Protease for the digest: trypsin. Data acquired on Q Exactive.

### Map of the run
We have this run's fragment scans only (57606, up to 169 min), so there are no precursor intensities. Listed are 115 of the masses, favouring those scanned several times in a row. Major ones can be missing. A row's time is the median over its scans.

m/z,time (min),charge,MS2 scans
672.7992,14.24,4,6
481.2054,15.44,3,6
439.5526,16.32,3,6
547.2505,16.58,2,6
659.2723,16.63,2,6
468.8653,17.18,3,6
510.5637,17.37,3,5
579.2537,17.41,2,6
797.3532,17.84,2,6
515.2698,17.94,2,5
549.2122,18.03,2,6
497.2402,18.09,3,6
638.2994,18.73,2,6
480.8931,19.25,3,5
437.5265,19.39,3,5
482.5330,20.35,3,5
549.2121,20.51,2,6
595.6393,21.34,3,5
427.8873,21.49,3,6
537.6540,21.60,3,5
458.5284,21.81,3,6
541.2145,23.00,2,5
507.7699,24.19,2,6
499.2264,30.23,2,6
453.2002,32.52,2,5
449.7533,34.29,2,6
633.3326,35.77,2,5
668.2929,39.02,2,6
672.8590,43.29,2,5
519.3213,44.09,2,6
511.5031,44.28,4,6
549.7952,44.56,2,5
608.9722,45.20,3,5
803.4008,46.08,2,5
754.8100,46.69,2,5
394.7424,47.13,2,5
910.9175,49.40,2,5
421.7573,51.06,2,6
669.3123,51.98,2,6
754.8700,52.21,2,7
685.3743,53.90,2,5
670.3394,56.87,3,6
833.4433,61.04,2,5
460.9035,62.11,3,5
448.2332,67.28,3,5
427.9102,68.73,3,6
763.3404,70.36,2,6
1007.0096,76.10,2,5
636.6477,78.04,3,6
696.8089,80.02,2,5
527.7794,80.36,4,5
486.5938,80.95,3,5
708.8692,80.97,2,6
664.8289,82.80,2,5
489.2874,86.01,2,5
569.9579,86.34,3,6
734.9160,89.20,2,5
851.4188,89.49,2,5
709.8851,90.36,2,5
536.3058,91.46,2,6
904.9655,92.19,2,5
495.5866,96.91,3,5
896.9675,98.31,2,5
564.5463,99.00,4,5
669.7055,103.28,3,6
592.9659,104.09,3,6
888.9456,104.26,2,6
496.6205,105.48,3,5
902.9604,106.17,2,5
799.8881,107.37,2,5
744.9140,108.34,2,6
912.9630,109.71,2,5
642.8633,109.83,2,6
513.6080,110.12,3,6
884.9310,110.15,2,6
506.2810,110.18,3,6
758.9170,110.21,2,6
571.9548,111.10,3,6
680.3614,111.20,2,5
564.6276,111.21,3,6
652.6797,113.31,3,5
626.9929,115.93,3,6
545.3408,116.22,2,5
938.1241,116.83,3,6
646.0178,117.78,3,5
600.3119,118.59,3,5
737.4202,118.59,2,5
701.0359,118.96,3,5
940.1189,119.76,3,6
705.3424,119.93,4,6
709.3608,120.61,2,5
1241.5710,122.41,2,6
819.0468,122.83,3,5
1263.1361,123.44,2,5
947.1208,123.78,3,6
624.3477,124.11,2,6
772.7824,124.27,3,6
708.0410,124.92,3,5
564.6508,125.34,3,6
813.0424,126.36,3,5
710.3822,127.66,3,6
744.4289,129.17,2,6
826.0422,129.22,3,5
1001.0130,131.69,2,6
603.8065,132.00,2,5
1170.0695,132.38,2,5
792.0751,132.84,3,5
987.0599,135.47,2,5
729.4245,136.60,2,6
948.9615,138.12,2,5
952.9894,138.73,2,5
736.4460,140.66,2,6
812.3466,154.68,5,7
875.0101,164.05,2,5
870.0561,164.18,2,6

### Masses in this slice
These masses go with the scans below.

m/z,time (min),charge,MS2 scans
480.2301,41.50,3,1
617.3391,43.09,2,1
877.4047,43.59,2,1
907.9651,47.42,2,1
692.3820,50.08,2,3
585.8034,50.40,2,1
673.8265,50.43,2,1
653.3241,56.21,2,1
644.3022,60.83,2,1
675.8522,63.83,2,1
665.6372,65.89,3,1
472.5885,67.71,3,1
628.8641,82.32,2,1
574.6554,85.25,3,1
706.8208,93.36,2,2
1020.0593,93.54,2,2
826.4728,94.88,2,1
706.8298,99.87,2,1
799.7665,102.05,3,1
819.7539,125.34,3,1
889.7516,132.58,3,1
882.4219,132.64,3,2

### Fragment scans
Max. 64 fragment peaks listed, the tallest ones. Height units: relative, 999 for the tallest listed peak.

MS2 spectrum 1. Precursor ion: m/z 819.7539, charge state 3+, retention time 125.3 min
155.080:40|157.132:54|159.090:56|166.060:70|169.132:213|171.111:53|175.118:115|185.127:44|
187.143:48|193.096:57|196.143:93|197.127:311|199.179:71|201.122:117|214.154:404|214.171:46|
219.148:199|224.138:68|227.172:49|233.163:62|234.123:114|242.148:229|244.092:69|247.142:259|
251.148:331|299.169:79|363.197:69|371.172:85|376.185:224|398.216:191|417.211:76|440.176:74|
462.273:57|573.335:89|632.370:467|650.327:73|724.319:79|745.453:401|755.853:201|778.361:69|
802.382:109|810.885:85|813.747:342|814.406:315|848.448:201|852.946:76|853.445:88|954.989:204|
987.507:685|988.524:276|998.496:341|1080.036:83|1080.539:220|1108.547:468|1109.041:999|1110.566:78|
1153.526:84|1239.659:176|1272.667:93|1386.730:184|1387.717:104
Fragment annotation: y1 +R 175.12, y3 +TS 363.20, y6 +GIV 632.37, y7 +I 745.45, y16 2+ 852.95, y18 2+ +GF 954.99, y19 2+ +S 998.50, y20 2+ +Y 1080.04, y21 2+ +G 1108.55, b2 +QL 242.15, b3 +G 299.17, b2-H2O 224.14, a2 214.15, precursor-H2O 3+ 813.75, y16 2+ iso1 853.45, y21 2+ iso1 1109.04
Proposed peptide: QLGYSGFPVVDGENNLIGIVTSR, carrying a sodium ion in place of a proton (+21.982 Da) at an undetermined site (90%)

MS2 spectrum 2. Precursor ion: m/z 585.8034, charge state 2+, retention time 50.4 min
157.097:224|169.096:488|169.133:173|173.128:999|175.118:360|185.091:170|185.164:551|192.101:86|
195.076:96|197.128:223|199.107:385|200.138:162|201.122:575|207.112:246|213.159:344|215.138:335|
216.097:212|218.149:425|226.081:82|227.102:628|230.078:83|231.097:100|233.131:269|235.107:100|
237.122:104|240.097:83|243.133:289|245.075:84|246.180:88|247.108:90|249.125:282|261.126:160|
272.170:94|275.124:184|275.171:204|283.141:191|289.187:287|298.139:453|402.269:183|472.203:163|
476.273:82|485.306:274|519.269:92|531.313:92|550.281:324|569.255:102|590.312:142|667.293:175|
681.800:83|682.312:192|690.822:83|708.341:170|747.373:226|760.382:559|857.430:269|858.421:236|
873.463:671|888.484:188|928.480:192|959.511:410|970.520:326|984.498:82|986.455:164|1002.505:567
Fragment annotation: y2 +AK 218.15, y3 +A 289.19, y4 +L 402.27, y5 +E 531.31, y7 +ND 760.38, y8 +I 873.46, y9 +E 1002.51, y10 2+ +P 550.28, b2 +AP 169.10, b3 +E 298.14, y2-H2O 200.14, y2-NH3 201.12, y9-H2O 984.50, EIND internal 472.20, PEIND internal 569.26
Proposed peptide: APEINDELAAK (99%)

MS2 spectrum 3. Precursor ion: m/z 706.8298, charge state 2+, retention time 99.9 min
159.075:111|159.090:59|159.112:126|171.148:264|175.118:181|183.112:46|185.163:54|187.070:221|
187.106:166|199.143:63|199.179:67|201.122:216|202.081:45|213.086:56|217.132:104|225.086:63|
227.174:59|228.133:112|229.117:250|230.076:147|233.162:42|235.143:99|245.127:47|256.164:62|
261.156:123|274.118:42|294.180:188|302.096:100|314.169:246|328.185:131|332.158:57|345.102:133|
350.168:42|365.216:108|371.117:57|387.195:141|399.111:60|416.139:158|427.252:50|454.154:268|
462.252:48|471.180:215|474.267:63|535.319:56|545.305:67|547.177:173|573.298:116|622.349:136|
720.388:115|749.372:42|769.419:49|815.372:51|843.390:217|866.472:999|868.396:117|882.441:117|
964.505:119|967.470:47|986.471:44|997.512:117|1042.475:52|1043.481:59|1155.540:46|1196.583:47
Fragment annotation: y2 +FK 294.18, y3 +A 365.22, y5 +GL 535.32, y6 +S 622.35, y7 +F 769.42, y8 +P 866.47, y9 +M 997.51, b2 +AD 187.07, b3 +D 302.10, b4 +N 416.14, b5 +M 547.18, b4-NH3 399.11, a2 159.08, PFS internal 332.16, DDN internal 345.10, PFSGLA internal 573.30
Proposed peptide: ADDNMPFSGLAFK (99%)

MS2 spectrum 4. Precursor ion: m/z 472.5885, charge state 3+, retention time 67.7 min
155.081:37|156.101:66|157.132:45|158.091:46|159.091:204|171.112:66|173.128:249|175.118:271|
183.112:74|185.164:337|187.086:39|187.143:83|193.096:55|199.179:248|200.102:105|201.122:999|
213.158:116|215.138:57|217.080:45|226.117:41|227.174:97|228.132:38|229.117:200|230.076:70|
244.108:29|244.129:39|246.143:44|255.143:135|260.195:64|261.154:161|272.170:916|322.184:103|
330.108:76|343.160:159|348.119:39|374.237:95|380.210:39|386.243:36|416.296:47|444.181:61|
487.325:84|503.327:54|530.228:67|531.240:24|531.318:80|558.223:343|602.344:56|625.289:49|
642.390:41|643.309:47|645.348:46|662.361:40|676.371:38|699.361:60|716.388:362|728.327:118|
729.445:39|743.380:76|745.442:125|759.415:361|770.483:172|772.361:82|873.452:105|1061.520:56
Fragment annotation: y1 +R 175.12, y3 +LK 416.30, y4 +D 531.32, y5 +M 662.36, y6 +P 759.42, y6 2+ 380.21, y7 +N 873.45, y9 +GM 1061.52, b2 +LV 213.16, y1-NH3 158.09, a2 185.16
Proposed peptide: LVAAGMNPMDLKR (99%)

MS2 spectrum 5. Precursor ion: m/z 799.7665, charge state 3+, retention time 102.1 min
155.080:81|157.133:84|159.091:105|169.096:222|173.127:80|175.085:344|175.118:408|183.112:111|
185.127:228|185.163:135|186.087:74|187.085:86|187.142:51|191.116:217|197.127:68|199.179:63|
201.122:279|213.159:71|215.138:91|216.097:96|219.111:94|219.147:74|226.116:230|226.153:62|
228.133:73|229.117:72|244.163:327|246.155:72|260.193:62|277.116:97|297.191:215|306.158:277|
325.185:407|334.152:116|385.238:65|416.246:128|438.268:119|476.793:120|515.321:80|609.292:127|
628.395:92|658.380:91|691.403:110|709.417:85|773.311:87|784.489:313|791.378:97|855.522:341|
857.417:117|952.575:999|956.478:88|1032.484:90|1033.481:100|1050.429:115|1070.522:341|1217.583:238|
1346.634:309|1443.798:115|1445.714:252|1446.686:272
Fragment annotation: y2 +PK 244.16, y4 +TA 416.25, y5 +V 515.32, y6 +I 628.40, y8 +GV 784.49, y9 +A 855.52, y10 +P 952.58, y10 2+ 476.79, b2 +LA 185.13, b8 857.42, b9 +V 956.48, b10 +N 1070.52, b11 +F 1217.58, b11 2+ 609.29, b12 +E 1346.63, b13 +V 1445.71, y2-H2O 226.15, y3-H2O 297.19, a2 157.13, PA internal 169.10, VT-CO internal 173.13, VT-H2O internal 183.11, VI-CO internal 185.16, VP internal 197.13, VT internal 201.12, VI internal 213.16, PAG internal 226.12, AGV internal 228.13, EV internal 229.12, FE internal 277.12, VPAG internal 325.19, PAGVI internal 438.27
Proposed peptide: LALGYSHDVNFEVPAGVIVTAPK (99%)

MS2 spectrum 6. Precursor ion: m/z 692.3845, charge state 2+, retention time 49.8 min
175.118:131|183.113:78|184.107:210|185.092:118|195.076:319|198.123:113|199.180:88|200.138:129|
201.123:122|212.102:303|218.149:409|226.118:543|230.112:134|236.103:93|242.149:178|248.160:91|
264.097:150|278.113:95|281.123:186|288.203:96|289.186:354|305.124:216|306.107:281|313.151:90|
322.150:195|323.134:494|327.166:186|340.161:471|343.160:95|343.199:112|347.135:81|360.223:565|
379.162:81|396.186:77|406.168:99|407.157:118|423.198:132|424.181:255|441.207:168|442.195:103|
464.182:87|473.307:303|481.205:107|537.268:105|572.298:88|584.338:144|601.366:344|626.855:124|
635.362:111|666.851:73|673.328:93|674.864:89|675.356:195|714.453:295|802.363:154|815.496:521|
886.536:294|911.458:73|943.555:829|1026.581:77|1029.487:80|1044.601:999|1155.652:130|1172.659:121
Fragment annotation: y2 +AK 218.15, y3 +A 289.19, y4 +A 360.22, y5 +I 473.31, y6 +Q 601.37, y7 +I 714.45, y8 +T 815.50, y9 +A 886.54, y10 +G 943.56, y11 +T 1044.60, y12 +Q 1172.66, y13 2+ +P 635.36, b2 +NP 212.10, b3 +Q 340.16, b4 +T 441.21, b9 911.46, y2-H2O 200.14, y2-NH3 201.12, y4-NH3 343.20, y6-NH3 584.34, b2-NH3 195.08, b3-H2O 322.15, b3-NH3 323.13, b4-H2O 423.20, b4-NH3 424.18, b5-NH3 481.21, a2 184.11, PQ-CO internal 198.12, PQ internal 226.12, QT internal 230.11, IQ internal 242.15, PQT internal 327.17
Proposed peptide: NPQTGATIQIAAAK (99%)

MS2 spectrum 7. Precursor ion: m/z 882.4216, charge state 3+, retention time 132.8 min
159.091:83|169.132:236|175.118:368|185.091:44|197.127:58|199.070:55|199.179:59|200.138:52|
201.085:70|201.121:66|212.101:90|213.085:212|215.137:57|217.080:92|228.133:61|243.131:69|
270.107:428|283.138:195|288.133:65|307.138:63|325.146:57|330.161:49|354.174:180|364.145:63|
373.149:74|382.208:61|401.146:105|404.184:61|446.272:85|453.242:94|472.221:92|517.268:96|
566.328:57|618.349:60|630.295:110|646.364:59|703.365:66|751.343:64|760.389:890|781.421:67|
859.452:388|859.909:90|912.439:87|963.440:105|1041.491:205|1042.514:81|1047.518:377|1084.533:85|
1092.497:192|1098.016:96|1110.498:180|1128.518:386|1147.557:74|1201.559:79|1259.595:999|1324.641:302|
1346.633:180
Fragment annotation: y1 +R 175.12, y3 +ND 404.18, y4 +L 517.27, y6 +SV 703.37, y7 +G 760.39, y8 +V 859.45, y10 +GM 1047.52, y12 +PD 1259.60, y12 2+ 630.30, b10 963.44, b11 +F 1110.50, b11-H2O 1092.50, PD-CO internal 185.09, DT-H2O internal 199.07, LN-CO internal 200.14, PD internal 213.09, DT internal 217.08, LN internal 228.13, PDG internal 270.11, GMV internal 288.13, LDT internal 330.16, FDT internal 364.15, PDGM internal 401.15
Proposed peptide: AALDTGAFDTFYLPDGMVGSVLNDR (90%)

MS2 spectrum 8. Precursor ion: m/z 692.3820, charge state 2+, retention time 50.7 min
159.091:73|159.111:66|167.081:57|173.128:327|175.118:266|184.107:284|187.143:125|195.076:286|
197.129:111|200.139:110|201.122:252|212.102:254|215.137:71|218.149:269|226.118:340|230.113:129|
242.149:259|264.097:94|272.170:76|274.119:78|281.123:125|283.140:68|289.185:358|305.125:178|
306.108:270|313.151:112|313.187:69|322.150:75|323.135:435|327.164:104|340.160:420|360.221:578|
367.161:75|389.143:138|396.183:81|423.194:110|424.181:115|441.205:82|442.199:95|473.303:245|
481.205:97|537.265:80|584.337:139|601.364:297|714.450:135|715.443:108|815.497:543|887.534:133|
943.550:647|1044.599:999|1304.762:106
The same precursor as scan 6. Recurring here: scan 6's y3, y4, y5, y6, y7, y8, y10 and y11.
Fragment annotation: y2 +AK 218.15, y3 +A 289.19, y4 +A 360.22, y5 +I 473.30, y6 +Q 601.36, y7 +I 714.45, y8 +T 815.50, y10 +GA 943.55, y11 +T 1044.60, b2 +NP 212.10, b3 +Q 340.16, b4 +T 441.21, y2-H2O 200.14, y2-NH3 201.12, y6-NH3 584.34, b2-NH3 195.08, b3-H2O 322.15, b3-NH3 323.14, b4-H2O 423.19, b4-NH3 424.18, b5-NH3 481.21, a2 184.11, TI-CO internal 187.14, TI-H2O internal 197.13, TI internal 215.14, PQ internal 226.12, QT internal 230.11, IQ internal 242.15, QIA internal 313.19, PQT internal 327.16
Proposed peptide: NPQTGATIQIAAAK (99%)

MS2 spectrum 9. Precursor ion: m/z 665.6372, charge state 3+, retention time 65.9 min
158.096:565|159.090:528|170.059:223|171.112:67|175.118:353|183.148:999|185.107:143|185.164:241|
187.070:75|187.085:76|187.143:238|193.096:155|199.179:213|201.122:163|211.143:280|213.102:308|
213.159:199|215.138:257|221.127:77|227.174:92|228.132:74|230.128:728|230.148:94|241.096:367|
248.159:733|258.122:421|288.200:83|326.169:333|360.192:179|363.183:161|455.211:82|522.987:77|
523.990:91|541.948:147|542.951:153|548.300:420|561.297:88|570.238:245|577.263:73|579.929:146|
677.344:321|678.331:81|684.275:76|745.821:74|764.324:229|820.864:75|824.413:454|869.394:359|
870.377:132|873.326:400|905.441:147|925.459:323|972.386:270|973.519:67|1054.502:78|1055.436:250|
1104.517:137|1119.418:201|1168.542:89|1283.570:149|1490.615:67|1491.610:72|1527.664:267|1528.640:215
Fragment annotation: y2 +TK 248.16, y3 +D 363.18, y5 +GK 548.30, y6 +E 677.34, y7 +F 824.41, y8 +T 925.46, y9 +E 1054.50, y10 +N 1168.54, y11 +D 1283.57, y13 2+ +DE 764.32, y14 2+ +I 820.86, y15 2+ +P 869.39, y15 3+ 579.93, b2 +WA 258.12, y2-H2O 230.15, a2 230.13, PID internal 326.17, PIDE internal 455.21, PIDED internal 570.24, immonium W 159.09
Proposed peptide: WAPIDEDNETFEGKDTK (99%)

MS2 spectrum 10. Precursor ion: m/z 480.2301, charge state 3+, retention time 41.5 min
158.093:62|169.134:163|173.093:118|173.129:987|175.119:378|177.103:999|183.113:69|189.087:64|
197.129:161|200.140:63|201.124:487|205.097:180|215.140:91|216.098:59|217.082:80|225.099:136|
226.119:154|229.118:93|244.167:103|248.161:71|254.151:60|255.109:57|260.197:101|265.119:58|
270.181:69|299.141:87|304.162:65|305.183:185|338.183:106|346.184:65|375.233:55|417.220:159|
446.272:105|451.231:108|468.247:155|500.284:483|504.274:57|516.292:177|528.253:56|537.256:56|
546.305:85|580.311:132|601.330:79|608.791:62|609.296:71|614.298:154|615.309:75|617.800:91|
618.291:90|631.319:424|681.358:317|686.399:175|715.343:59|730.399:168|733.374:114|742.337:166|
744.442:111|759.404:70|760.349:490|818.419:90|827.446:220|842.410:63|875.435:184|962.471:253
Fragment annotation: y1 +R 175.12, y2 +Y 338.18, y4 +EI 580.31, y5 +T 681.36, y6 +H 818.42, y7 +G 875.44, y8 +S 962.47, y11 2+ +GSQ 617.80, b2 +GF 205.10, y1-NH3 158.09, y9-NH3 2+ 537.26, y11-H2O 2+ 608.79, a2 177.10, y11-H2O 2+ iso1 609.30
Proposed peptide: GFGSQSGHTEIYR (99%)

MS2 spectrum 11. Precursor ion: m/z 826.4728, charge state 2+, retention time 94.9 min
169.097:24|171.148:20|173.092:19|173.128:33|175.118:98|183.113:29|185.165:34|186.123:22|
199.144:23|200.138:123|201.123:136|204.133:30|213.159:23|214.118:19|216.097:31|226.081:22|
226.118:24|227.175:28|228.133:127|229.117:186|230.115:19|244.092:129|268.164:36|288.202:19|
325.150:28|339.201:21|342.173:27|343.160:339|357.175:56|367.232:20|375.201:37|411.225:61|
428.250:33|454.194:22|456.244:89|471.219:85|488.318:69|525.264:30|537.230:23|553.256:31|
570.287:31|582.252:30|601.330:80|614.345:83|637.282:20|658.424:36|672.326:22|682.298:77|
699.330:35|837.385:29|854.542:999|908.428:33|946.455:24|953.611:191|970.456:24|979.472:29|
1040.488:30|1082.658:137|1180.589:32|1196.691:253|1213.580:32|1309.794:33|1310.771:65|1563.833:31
Fragment annotation: y1 +R 175.12, y2 +L 288.20, y4 +TV 488.32, y6 +AV 658.42, y8 +PV 854.54, y9 +V 953.61, y10 +E 1082.66, y11 +N 1196.69, b2 +VE 229.12, b3 +N 343.16, b4 +L 456.24, b5 +N 570.29, b6 +E 699.33, b3-H2O 325.15, b5-NH3 553.26, b6-NH3 682.30, a2 201.12, a4 428.25, VL-CO internal 185.17, NL-CO internal 200.14, VL internal 213.16, EN-CO internal 216.10, EN-H2O internal 226.08, NL internal 228.13, EN internal 244.09, PVA internal 268.16, NLN internal 342.17, ENL internal 357.18, VPVA internal 367.23, ENLN internal 471.22
Proposed peptide: VENLNEVPVAVTVLR (99%)

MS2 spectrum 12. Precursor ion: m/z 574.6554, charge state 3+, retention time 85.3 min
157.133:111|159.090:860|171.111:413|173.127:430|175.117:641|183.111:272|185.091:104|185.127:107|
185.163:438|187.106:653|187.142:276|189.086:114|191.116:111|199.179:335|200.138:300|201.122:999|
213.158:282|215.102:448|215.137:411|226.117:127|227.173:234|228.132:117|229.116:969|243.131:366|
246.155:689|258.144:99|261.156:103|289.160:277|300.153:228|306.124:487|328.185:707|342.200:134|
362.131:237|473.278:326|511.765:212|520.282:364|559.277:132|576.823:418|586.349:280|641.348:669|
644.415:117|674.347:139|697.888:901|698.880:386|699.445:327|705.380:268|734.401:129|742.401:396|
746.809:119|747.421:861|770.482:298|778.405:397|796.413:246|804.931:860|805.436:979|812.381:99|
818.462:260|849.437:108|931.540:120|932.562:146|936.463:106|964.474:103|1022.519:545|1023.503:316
Fragment annotation: y1 +R 175.12, y2 +A 246.16, y5 +PSE 559.28, y9 2+ 520.28, y10 2+ +I 576.82, y11 2+ +E 641.35, y12 2+ +I 697.89, y13 2+ +V 747.42, y14 2+ +D 804.93, b2 +ID 229.12, b3 +V 328.19, y9-NH3 1022.52, y9-NH3 2+ 511.77, y14-NH3 2+ 796.41, a2 201.12, PS internal 185.09, VI-CO internal 185.16, DV-CO internal 187.11, VI internal 213.16, DV internal 215.10, IE-CO internal 215.14, IE internal 243.13, VIE internal 342.20, y14 2+ iso1 805.44
Proposed peptide: IDVIEIPLRNPSEAR (99%)

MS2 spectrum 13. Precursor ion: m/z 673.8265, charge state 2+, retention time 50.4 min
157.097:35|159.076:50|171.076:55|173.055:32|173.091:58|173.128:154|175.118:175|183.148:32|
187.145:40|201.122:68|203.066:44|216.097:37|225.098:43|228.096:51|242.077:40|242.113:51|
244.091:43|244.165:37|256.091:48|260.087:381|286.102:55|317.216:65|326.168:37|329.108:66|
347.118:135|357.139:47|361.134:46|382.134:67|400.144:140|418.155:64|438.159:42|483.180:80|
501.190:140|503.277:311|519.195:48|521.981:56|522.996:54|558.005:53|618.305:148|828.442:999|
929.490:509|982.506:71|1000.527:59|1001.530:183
Fragment annotation: y3 +GIK 317.22, y5 +GE 503.28, y6 +D 618.31, y8 +PL 828.44, y9 +T 929.49, y10 +A 1000.53, b3 +SGD 260.09, b4 +S 347.12, b5 +A 418.16, b3-H2O 242.08, b4-H2O 329.11, b5-H2O 400.14, b6-H2O 501.19, SA internal 159.08, GD internal 173.06, AT internal 173.09, DS internal 203.07, GEG internal 244.09, PLD internal 326.17
Proposed peptide: SGDSATPLDGEGIK (99%)

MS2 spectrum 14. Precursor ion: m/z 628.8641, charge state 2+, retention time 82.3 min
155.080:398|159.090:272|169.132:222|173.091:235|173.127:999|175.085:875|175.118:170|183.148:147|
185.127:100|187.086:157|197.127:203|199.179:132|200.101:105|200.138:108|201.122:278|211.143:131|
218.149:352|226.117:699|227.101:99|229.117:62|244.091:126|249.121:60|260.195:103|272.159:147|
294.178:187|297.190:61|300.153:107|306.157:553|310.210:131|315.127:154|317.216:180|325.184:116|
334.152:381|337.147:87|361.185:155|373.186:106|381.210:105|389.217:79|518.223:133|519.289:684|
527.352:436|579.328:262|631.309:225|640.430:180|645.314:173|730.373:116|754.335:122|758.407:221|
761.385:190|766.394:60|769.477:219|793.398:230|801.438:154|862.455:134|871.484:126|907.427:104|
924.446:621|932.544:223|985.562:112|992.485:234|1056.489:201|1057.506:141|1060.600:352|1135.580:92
Fragment annotation: y2 +AK 218.15, y3 +V 317.22, y5 +PI 527.35, y6 +L 640.43, y7 +E 769.48, y8 +Y 932.54, y10 +GA 1060.60, y11 2+ +P 579.33, b2 +VP 197.13, b4 +GA 325.18, b7 +YEL 730.37, y2-H2O 200.14, y2-NH3 201.12, y9-H2O 985.56, a2 169.13, a4 297.19, PGA internal 226.12, PIV internal 310.21, PGAYE internal 518.22, PGAYEL internal 631.31
Proposed peptide: VPGAYELPIVAK (99%)

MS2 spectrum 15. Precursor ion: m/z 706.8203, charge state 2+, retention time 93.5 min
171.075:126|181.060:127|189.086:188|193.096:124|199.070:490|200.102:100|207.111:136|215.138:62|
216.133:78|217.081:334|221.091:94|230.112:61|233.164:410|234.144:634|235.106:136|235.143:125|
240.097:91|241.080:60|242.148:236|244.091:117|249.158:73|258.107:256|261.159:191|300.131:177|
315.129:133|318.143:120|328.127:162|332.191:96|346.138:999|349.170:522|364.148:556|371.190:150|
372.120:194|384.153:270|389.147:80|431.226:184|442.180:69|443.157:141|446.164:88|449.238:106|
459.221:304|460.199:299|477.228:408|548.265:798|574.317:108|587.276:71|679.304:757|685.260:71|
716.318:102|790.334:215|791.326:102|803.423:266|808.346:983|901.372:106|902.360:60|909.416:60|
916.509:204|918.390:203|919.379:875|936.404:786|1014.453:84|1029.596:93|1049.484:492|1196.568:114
Fragment annotation: y2 +SK 234.14, y3 +D 349.17, y5 +AQ 548.27, y6 +M 679.30, y7 +E 808.35, y9 +LQ 1049.48, b2 +ES 217.08, b3 +F 364.15, b4 +L 477.23, b8 936.40, y2-H2O 216.13, y4-NH3 460.20, y7-H2O 790.33, y7-NH3 791.33, b2-H2O 199.07, b3-H2O 346.14, b4-H2O 459.22, b5-H2O 587.28, b6-H2O 716.32, b8-H2O 918.39, b8-NH3 919.38, a2 189.09, a4 449.24, AQ internal 200.10, SF-CO internal 207.11, QE-CO internal 230.11, FL-CO internal 233.16, SF internal 235.11, QE-H2O internal 240.10, LQ internal 242.15, QD internal 244.09, QE internal 258.11, FL internal 261.16, AQD internal 315.13, LQE internal 371.19, QEM internal 389.15
Proposed peptide: ESFLQEMAQDSK (99%)

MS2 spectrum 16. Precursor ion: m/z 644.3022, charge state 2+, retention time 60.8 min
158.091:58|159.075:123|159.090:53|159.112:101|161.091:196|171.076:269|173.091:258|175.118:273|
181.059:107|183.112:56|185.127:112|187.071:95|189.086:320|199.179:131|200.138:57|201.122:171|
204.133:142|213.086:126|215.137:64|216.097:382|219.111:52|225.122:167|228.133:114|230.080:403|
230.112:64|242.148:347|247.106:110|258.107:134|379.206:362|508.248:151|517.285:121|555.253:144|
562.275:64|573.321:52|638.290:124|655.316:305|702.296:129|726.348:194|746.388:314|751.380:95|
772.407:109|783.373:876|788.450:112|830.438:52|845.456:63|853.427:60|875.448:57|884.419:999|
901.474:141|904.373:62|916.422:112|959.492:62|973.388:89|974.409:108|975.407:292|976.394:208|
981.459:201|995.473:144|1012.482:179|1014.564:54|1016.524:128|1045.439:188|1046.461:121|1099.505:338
Fragment annotation: y1 +R 175.12, y3 +GF 379.21, y4 +E 508.25, y5 +F 655.32, y6 +A 726.35, y7 +G 783.37, y8 +T 884.42, y9 +Q 1012.48, y10 +S 1099.51, b2 +ST 189.09, y1-NH3 158.09, y5-NH3 638.29, b2-H2O 171.08, b3-H2O 258.11, a2 161.09, TG internal 159.08, EG internal 187.07, SQ internal 216.10, AF internal 219.11, QT internal 230.11
Proposed peptide: STSQTGAFEGFR (99%)

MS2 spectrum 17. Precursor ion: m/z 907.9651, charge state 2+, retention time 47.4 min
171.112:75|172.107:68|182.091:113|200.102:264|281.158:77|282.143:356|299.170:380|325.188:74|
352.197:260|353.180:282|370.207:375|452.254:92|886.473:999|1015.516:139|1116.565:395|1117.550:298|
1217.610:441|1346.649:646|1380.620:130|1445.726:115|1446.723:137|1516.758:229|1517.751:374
Fragment annotation: y9 886.47, y10 +E 1015.52, y11 +T 1116.57, y12 +T 1217.61, y13 +E 1346.65, y14 +V 1445.73, y15 +A 1516.76, b2 +QA 200.10, b3 +V 299.17, b4 +A 370.21, b2-H2O 182.09, b3-H2O 281.16, b3-NH3 282.14, b4-H2O 352.20, b4-NH3 353.18, b5-NH3 452.25, a2 172.11, AV internal 171.11, y14 iso1 1446.72, y15 iso1 1517.75
Proposed peptide: QAVAVETTEPATVNTAGR (90%)

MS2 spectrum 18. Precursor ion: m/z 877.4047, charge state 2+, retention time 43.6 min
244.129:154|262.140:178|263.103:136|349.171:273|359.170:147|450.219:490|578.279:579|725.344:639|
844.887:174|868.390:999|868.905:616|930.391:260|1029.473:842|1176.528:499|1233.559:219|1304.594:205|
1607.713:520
Fragment annotation: y2 +DK 262.14, y3 +S 349.17, y4 +T 450.22, y6 +GA 578.28, y7 +F 725.34, b10 930.39, b11 +V 1029.47, b12 +F 1176.53, b13 +G 1233.56, b14 +A 1304.59, b17 +TSD 1607.71, y2-H2O 244.13, precursor-H2O 2+ 868.39, precursor-NH3 2+ 868.91
Proposed peptide: EGGDREAGSAVFGATSDK (90%)

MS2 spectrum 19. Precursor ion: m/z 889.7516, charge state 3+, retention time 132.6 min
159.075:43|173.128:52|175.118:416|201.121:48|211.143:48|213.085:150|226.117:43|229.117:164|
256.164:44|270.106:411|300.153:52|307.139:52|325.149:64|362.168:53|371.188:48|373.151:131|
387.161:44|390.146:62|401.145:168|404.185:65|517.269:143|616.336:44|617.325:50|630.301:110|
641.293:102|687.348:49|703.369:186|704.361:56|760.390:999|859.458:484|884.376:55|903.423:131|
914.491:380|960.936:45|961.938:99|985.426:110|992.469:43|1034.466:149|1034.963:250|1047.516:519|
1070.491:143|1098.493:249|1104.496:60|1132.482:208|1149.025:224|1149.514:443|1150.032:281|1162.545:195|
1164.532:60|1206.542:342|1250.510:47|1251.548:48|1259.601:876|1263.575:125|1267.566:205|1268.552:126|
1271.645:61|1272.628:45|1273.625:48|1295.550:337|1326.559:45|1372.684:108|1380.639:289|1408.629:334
Relative to scan 7, this peptide measures about 21.99 Da heavier. The peaks in common include that scan's y3, y4, y6, y7, y8, y10, y12 and y12 2+. Shifted by that mass: scan 7's b10 to 985.43, b11 to 1132.48.
Fragment annotation: y1 +R 175.12, y3 +ND 404.19, y4 +L 517.27, y5 +V 616.34, y6 +S 703.37, y7 +G 760.39, y8 +V 859.46, y10 +GM 1047.52, y11 +D 1162.55, y12 +P 1259.60, y12 2+ 630.30, y13 +L 1372.68, y17 2+ 960.94, y18 2+ +F 1034.47, y20 2+ +GA 1098.49, y21 2+ +T 1149.03, y22 2+ +D 1206.54, b3 +AAL 256.16, b4 +D 371.19, b9 884.38, b10 +T 985.43, b11 +F 1132.48, b12 +Y 1295.55, b13 +L 1408.63, y3-NH3 387.16, a11 1104.50, a13 1380.64, TG internal 159.08, LD-CO internal 201.12, LP internal 211.14, PD internal 213.09, LD internal 229.12, PDG internal 270.11, ALD internal 300.15, PDGM internal 401.15, y18 2+ iso1 1034.96
Proposed peptide: AALDTGAFDTFYLPDGMVGSVLNDR plus a sodium ion in place of a proton (+21.982 Da), site not determined (90%)

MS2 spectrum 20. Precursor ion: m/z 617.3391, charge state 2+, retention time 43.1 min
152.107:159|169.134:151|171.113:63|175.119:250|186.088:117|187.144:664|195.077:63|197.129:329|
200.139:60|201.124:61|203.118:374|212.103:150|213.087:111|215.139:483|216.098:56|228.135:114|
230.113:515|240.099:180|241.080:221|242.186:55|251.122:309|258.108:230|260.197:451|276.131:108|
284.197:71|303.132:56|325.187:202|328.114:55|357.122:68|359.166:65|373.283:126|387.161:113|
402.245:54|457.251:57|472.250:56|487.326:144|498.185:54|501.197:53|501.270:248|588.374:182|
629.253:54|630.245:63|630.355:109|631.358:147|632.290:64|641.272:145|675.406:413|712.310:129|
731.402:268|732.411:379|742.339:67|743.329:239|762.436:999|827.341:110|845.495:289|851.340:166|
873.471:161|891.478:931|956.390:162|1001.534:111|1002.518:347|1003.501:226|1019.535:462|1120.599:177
Fragment annotation: y2 +IK 260.20, y3 +I 373.28, y4 +N 487.33, y5 +T 588.37, y6 +S 675.41, y7 +S 762.44, y8 +E 891.48, y9 +Q 1019.54, y10 +T 1120.60, b2 +LT 215.14, y2-H2O 242.19, y8-H2O 873.47, y9-H2O 1001.53, y9-NH3 1002.52, y9-H2O 2+ 501.27, b2-H2O 197.13, b3-H2O 325.19, a2 187.14, NI-CO internal 200.14, TQ-H2O internal 212.10, TN internal 216.10, NI internal 228.14, TQ internal 230.11, QE-H2O internal 240.10, QE internal 258.11, STN internal 303.13
Proposed peptide: LTQESSTNIIK (99%)

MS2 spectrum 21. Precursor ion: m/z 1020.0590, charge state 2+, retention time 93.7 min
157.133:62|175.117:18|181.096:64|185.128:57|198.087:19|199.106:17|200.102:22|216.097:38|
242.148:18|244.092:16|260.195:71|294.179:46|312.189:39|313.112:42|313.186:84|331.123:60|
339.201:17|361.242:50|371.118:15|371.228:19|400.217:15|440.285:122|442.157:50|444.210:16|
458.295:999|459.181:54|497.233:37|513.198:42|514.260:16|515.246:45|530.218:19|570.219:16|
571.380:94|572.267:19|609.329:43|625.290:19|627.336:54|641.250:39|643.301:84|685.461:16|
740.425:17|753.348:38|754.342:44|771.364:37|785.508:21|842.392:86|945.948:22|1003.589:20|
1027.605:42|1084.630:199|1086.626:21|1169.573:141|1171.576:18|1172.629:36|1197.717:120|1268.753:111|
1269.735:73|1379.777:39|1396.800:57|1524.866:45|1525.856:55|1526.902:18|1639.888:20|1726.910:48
Fragment annotation: y2 +LK 260.20, y3 +T 361.24, y4 +P 458.30, y5 +I 571.38, y7 +TL 785.51, y10 +GGQ 1027.61, y11 +G 1084.63, y12 +L 1197.72, y13 +A 1268.75, y14 +Q 1396.80, y16 +GA 1524.87, y17 +D 1639.89, y18 +S 1726.91, b2 +AL 185.13, b3 +Q 313.19, b4 +S 400.22, b5 +D 515.25, b6 +G 572.27, b7 +A 643.30, b8 +Q 771.36, b9 +A 842.39, y4-H2O 440.29, y14-NH3 1379.78, b5-H2O 497.23, b7-H2O 625.29, b8-H2O 753.35, b8-NH3 754.34, a2 157.13, PT-H2O internal 181.10, QS-H2O internal 198.09, PT internal 199.11, AQ internal 200.10, QS internal 216.10, LQ internal 242.15, DGA internal 244.09, IPT-H2O internal 294.18, IPT internal 312.19, QSD-H2O internal 313.11, QSD internal 331.12, LQSD internal 444.21, y16 iso1 1525.86
Proposed peptide: ALQSDGAQALGGGQTLIPTLK (99%)

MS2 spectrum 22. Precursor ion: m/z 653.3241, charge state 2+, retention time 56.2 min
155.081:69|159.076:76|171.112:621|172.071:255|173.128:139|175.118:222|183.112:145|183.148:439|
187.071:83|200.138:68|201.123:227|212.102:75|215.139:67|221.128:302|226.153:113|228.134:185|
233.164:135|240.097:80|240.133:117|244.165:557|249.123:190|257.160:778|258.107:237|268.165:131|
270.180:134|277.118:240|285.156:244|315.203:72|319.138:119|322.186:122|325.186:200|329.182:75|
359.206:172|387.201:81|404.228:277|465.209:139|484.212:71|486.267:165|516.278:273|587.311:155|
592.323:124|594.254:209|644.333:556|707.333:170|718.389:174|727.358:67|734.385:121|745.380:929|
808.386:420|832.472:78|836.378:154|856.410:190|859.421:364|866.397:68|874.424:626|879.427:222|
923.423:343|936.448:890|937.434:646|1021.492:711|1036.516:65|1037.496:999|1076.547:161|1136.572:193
Fragment annotation: y2 +PK 244.17, y3 +A 315.20, y6 +GGS 516.28, y7 +A 587.31, y8 +G 644.33, y9 +T 745.38, y10 +E 874.42, y11 +F 1021.49, b3 +GGG 172.07, b4 +L 285.16, y2-H2O 226.15, y10-H2O 856.41, a4 257.16, GGL internal 228.13
Proposed peptide: GGGLFETGAGGSAPK (99%)

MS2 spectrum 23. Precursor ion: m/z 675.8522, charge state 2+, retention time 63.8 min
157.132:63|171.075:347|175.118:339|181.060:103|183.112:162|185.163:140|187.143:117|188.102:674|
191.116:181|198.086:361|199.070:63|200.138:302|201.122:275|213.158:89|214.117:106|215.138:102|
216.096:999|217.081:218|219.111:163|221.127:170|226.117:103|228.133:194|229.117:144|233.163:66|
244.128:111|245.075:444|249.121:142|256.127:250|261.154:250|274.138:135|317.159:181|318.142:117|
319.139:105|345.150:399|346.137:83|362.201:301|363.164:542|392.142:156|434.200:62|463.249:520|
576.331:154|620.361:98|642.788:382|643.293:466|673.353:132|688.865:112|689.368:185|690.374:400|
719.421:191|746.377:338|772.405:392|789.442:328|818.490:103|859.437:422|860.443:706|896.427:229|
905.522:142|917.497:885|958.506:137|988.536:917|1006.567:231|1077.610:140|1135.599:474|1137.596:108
Fragment annotation: y2 +NK 261.15, y3 +T 362.20, y4 +T 463.25, y5 +L 576.33, y6 +N 690.37, y7 +V 789.44, y9 +GA 917.50, y10 +A 988.54, y11 +F 1135.60, b2 +NT 216.10, b3 +F 363.16, b4 +A 434.20, y2-NH3 244.13, y6-NH3 673.35, b2-H2O 198.09, b2-NH3 199.07, b3-H2O 345.15, b3-NH3 346.14, a2 188.10, LT-CO internal 187.14, FA-CO internal 191.12, NL-CO internal 200.14, VN internal 214.12, LT internal 215.14, FA internal 219.11, TF-CO internal 221.13, NL internal 228.13, TF internal 249.12
Proposed peptide: NTFAGAVNLTTNK (99%)

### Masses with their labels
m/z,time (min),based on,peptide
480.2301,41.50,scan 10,GFGSQSGHTEIYR
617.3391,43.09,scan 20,LTQESSTNIIK
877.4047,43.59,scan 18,EGGDREAGSAVFGATSDK
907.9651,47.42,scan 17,QAVAVETTEPATVNTAGR
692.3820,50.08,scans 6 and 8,NPQTGATIQIAAAK
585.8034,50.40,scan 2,APEINDELAAK
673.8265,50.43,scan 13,SGDSATPLDGEGIK
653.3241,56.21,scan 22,GGGLFETGAGGSAPK
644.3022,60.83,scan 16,STSQTGAFEGFR
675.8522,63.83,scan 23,NTFAGAVNLTTNK
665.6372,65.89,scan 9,WAPIDEDNETFEGKDTK
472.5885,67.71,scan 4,LVAAGMNPMDLKR
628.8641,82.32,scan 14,VPGAYELPIVAK
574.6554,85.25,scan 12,IDVIEIPLRNPSEAR
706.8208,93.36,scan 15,ESFLQEMAQDSK
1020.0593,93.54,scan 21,ALQSDGAQALGGGQTLIPTLK
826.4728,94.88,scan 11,VENLNEVPVAVTVLR
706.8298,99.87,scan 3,ADDNMPFSGLAFK
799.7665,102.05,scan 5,LALGYSHDVNFEVPAGVIVTAPK
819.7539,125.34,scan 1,QLGYSGFPVVDGENNLIGIVTSR with a sodium ion in place of a proton (+21.982 Da); the site is not settled
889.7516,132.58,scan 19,AALDTGAFDTFYLPDGMVGSVLNDR with a sodium ion in place of a proton (+21.982 Da) (unlocalised)
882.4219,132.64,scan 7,AALDTGAFDTFYLPDGMVGSVLNDR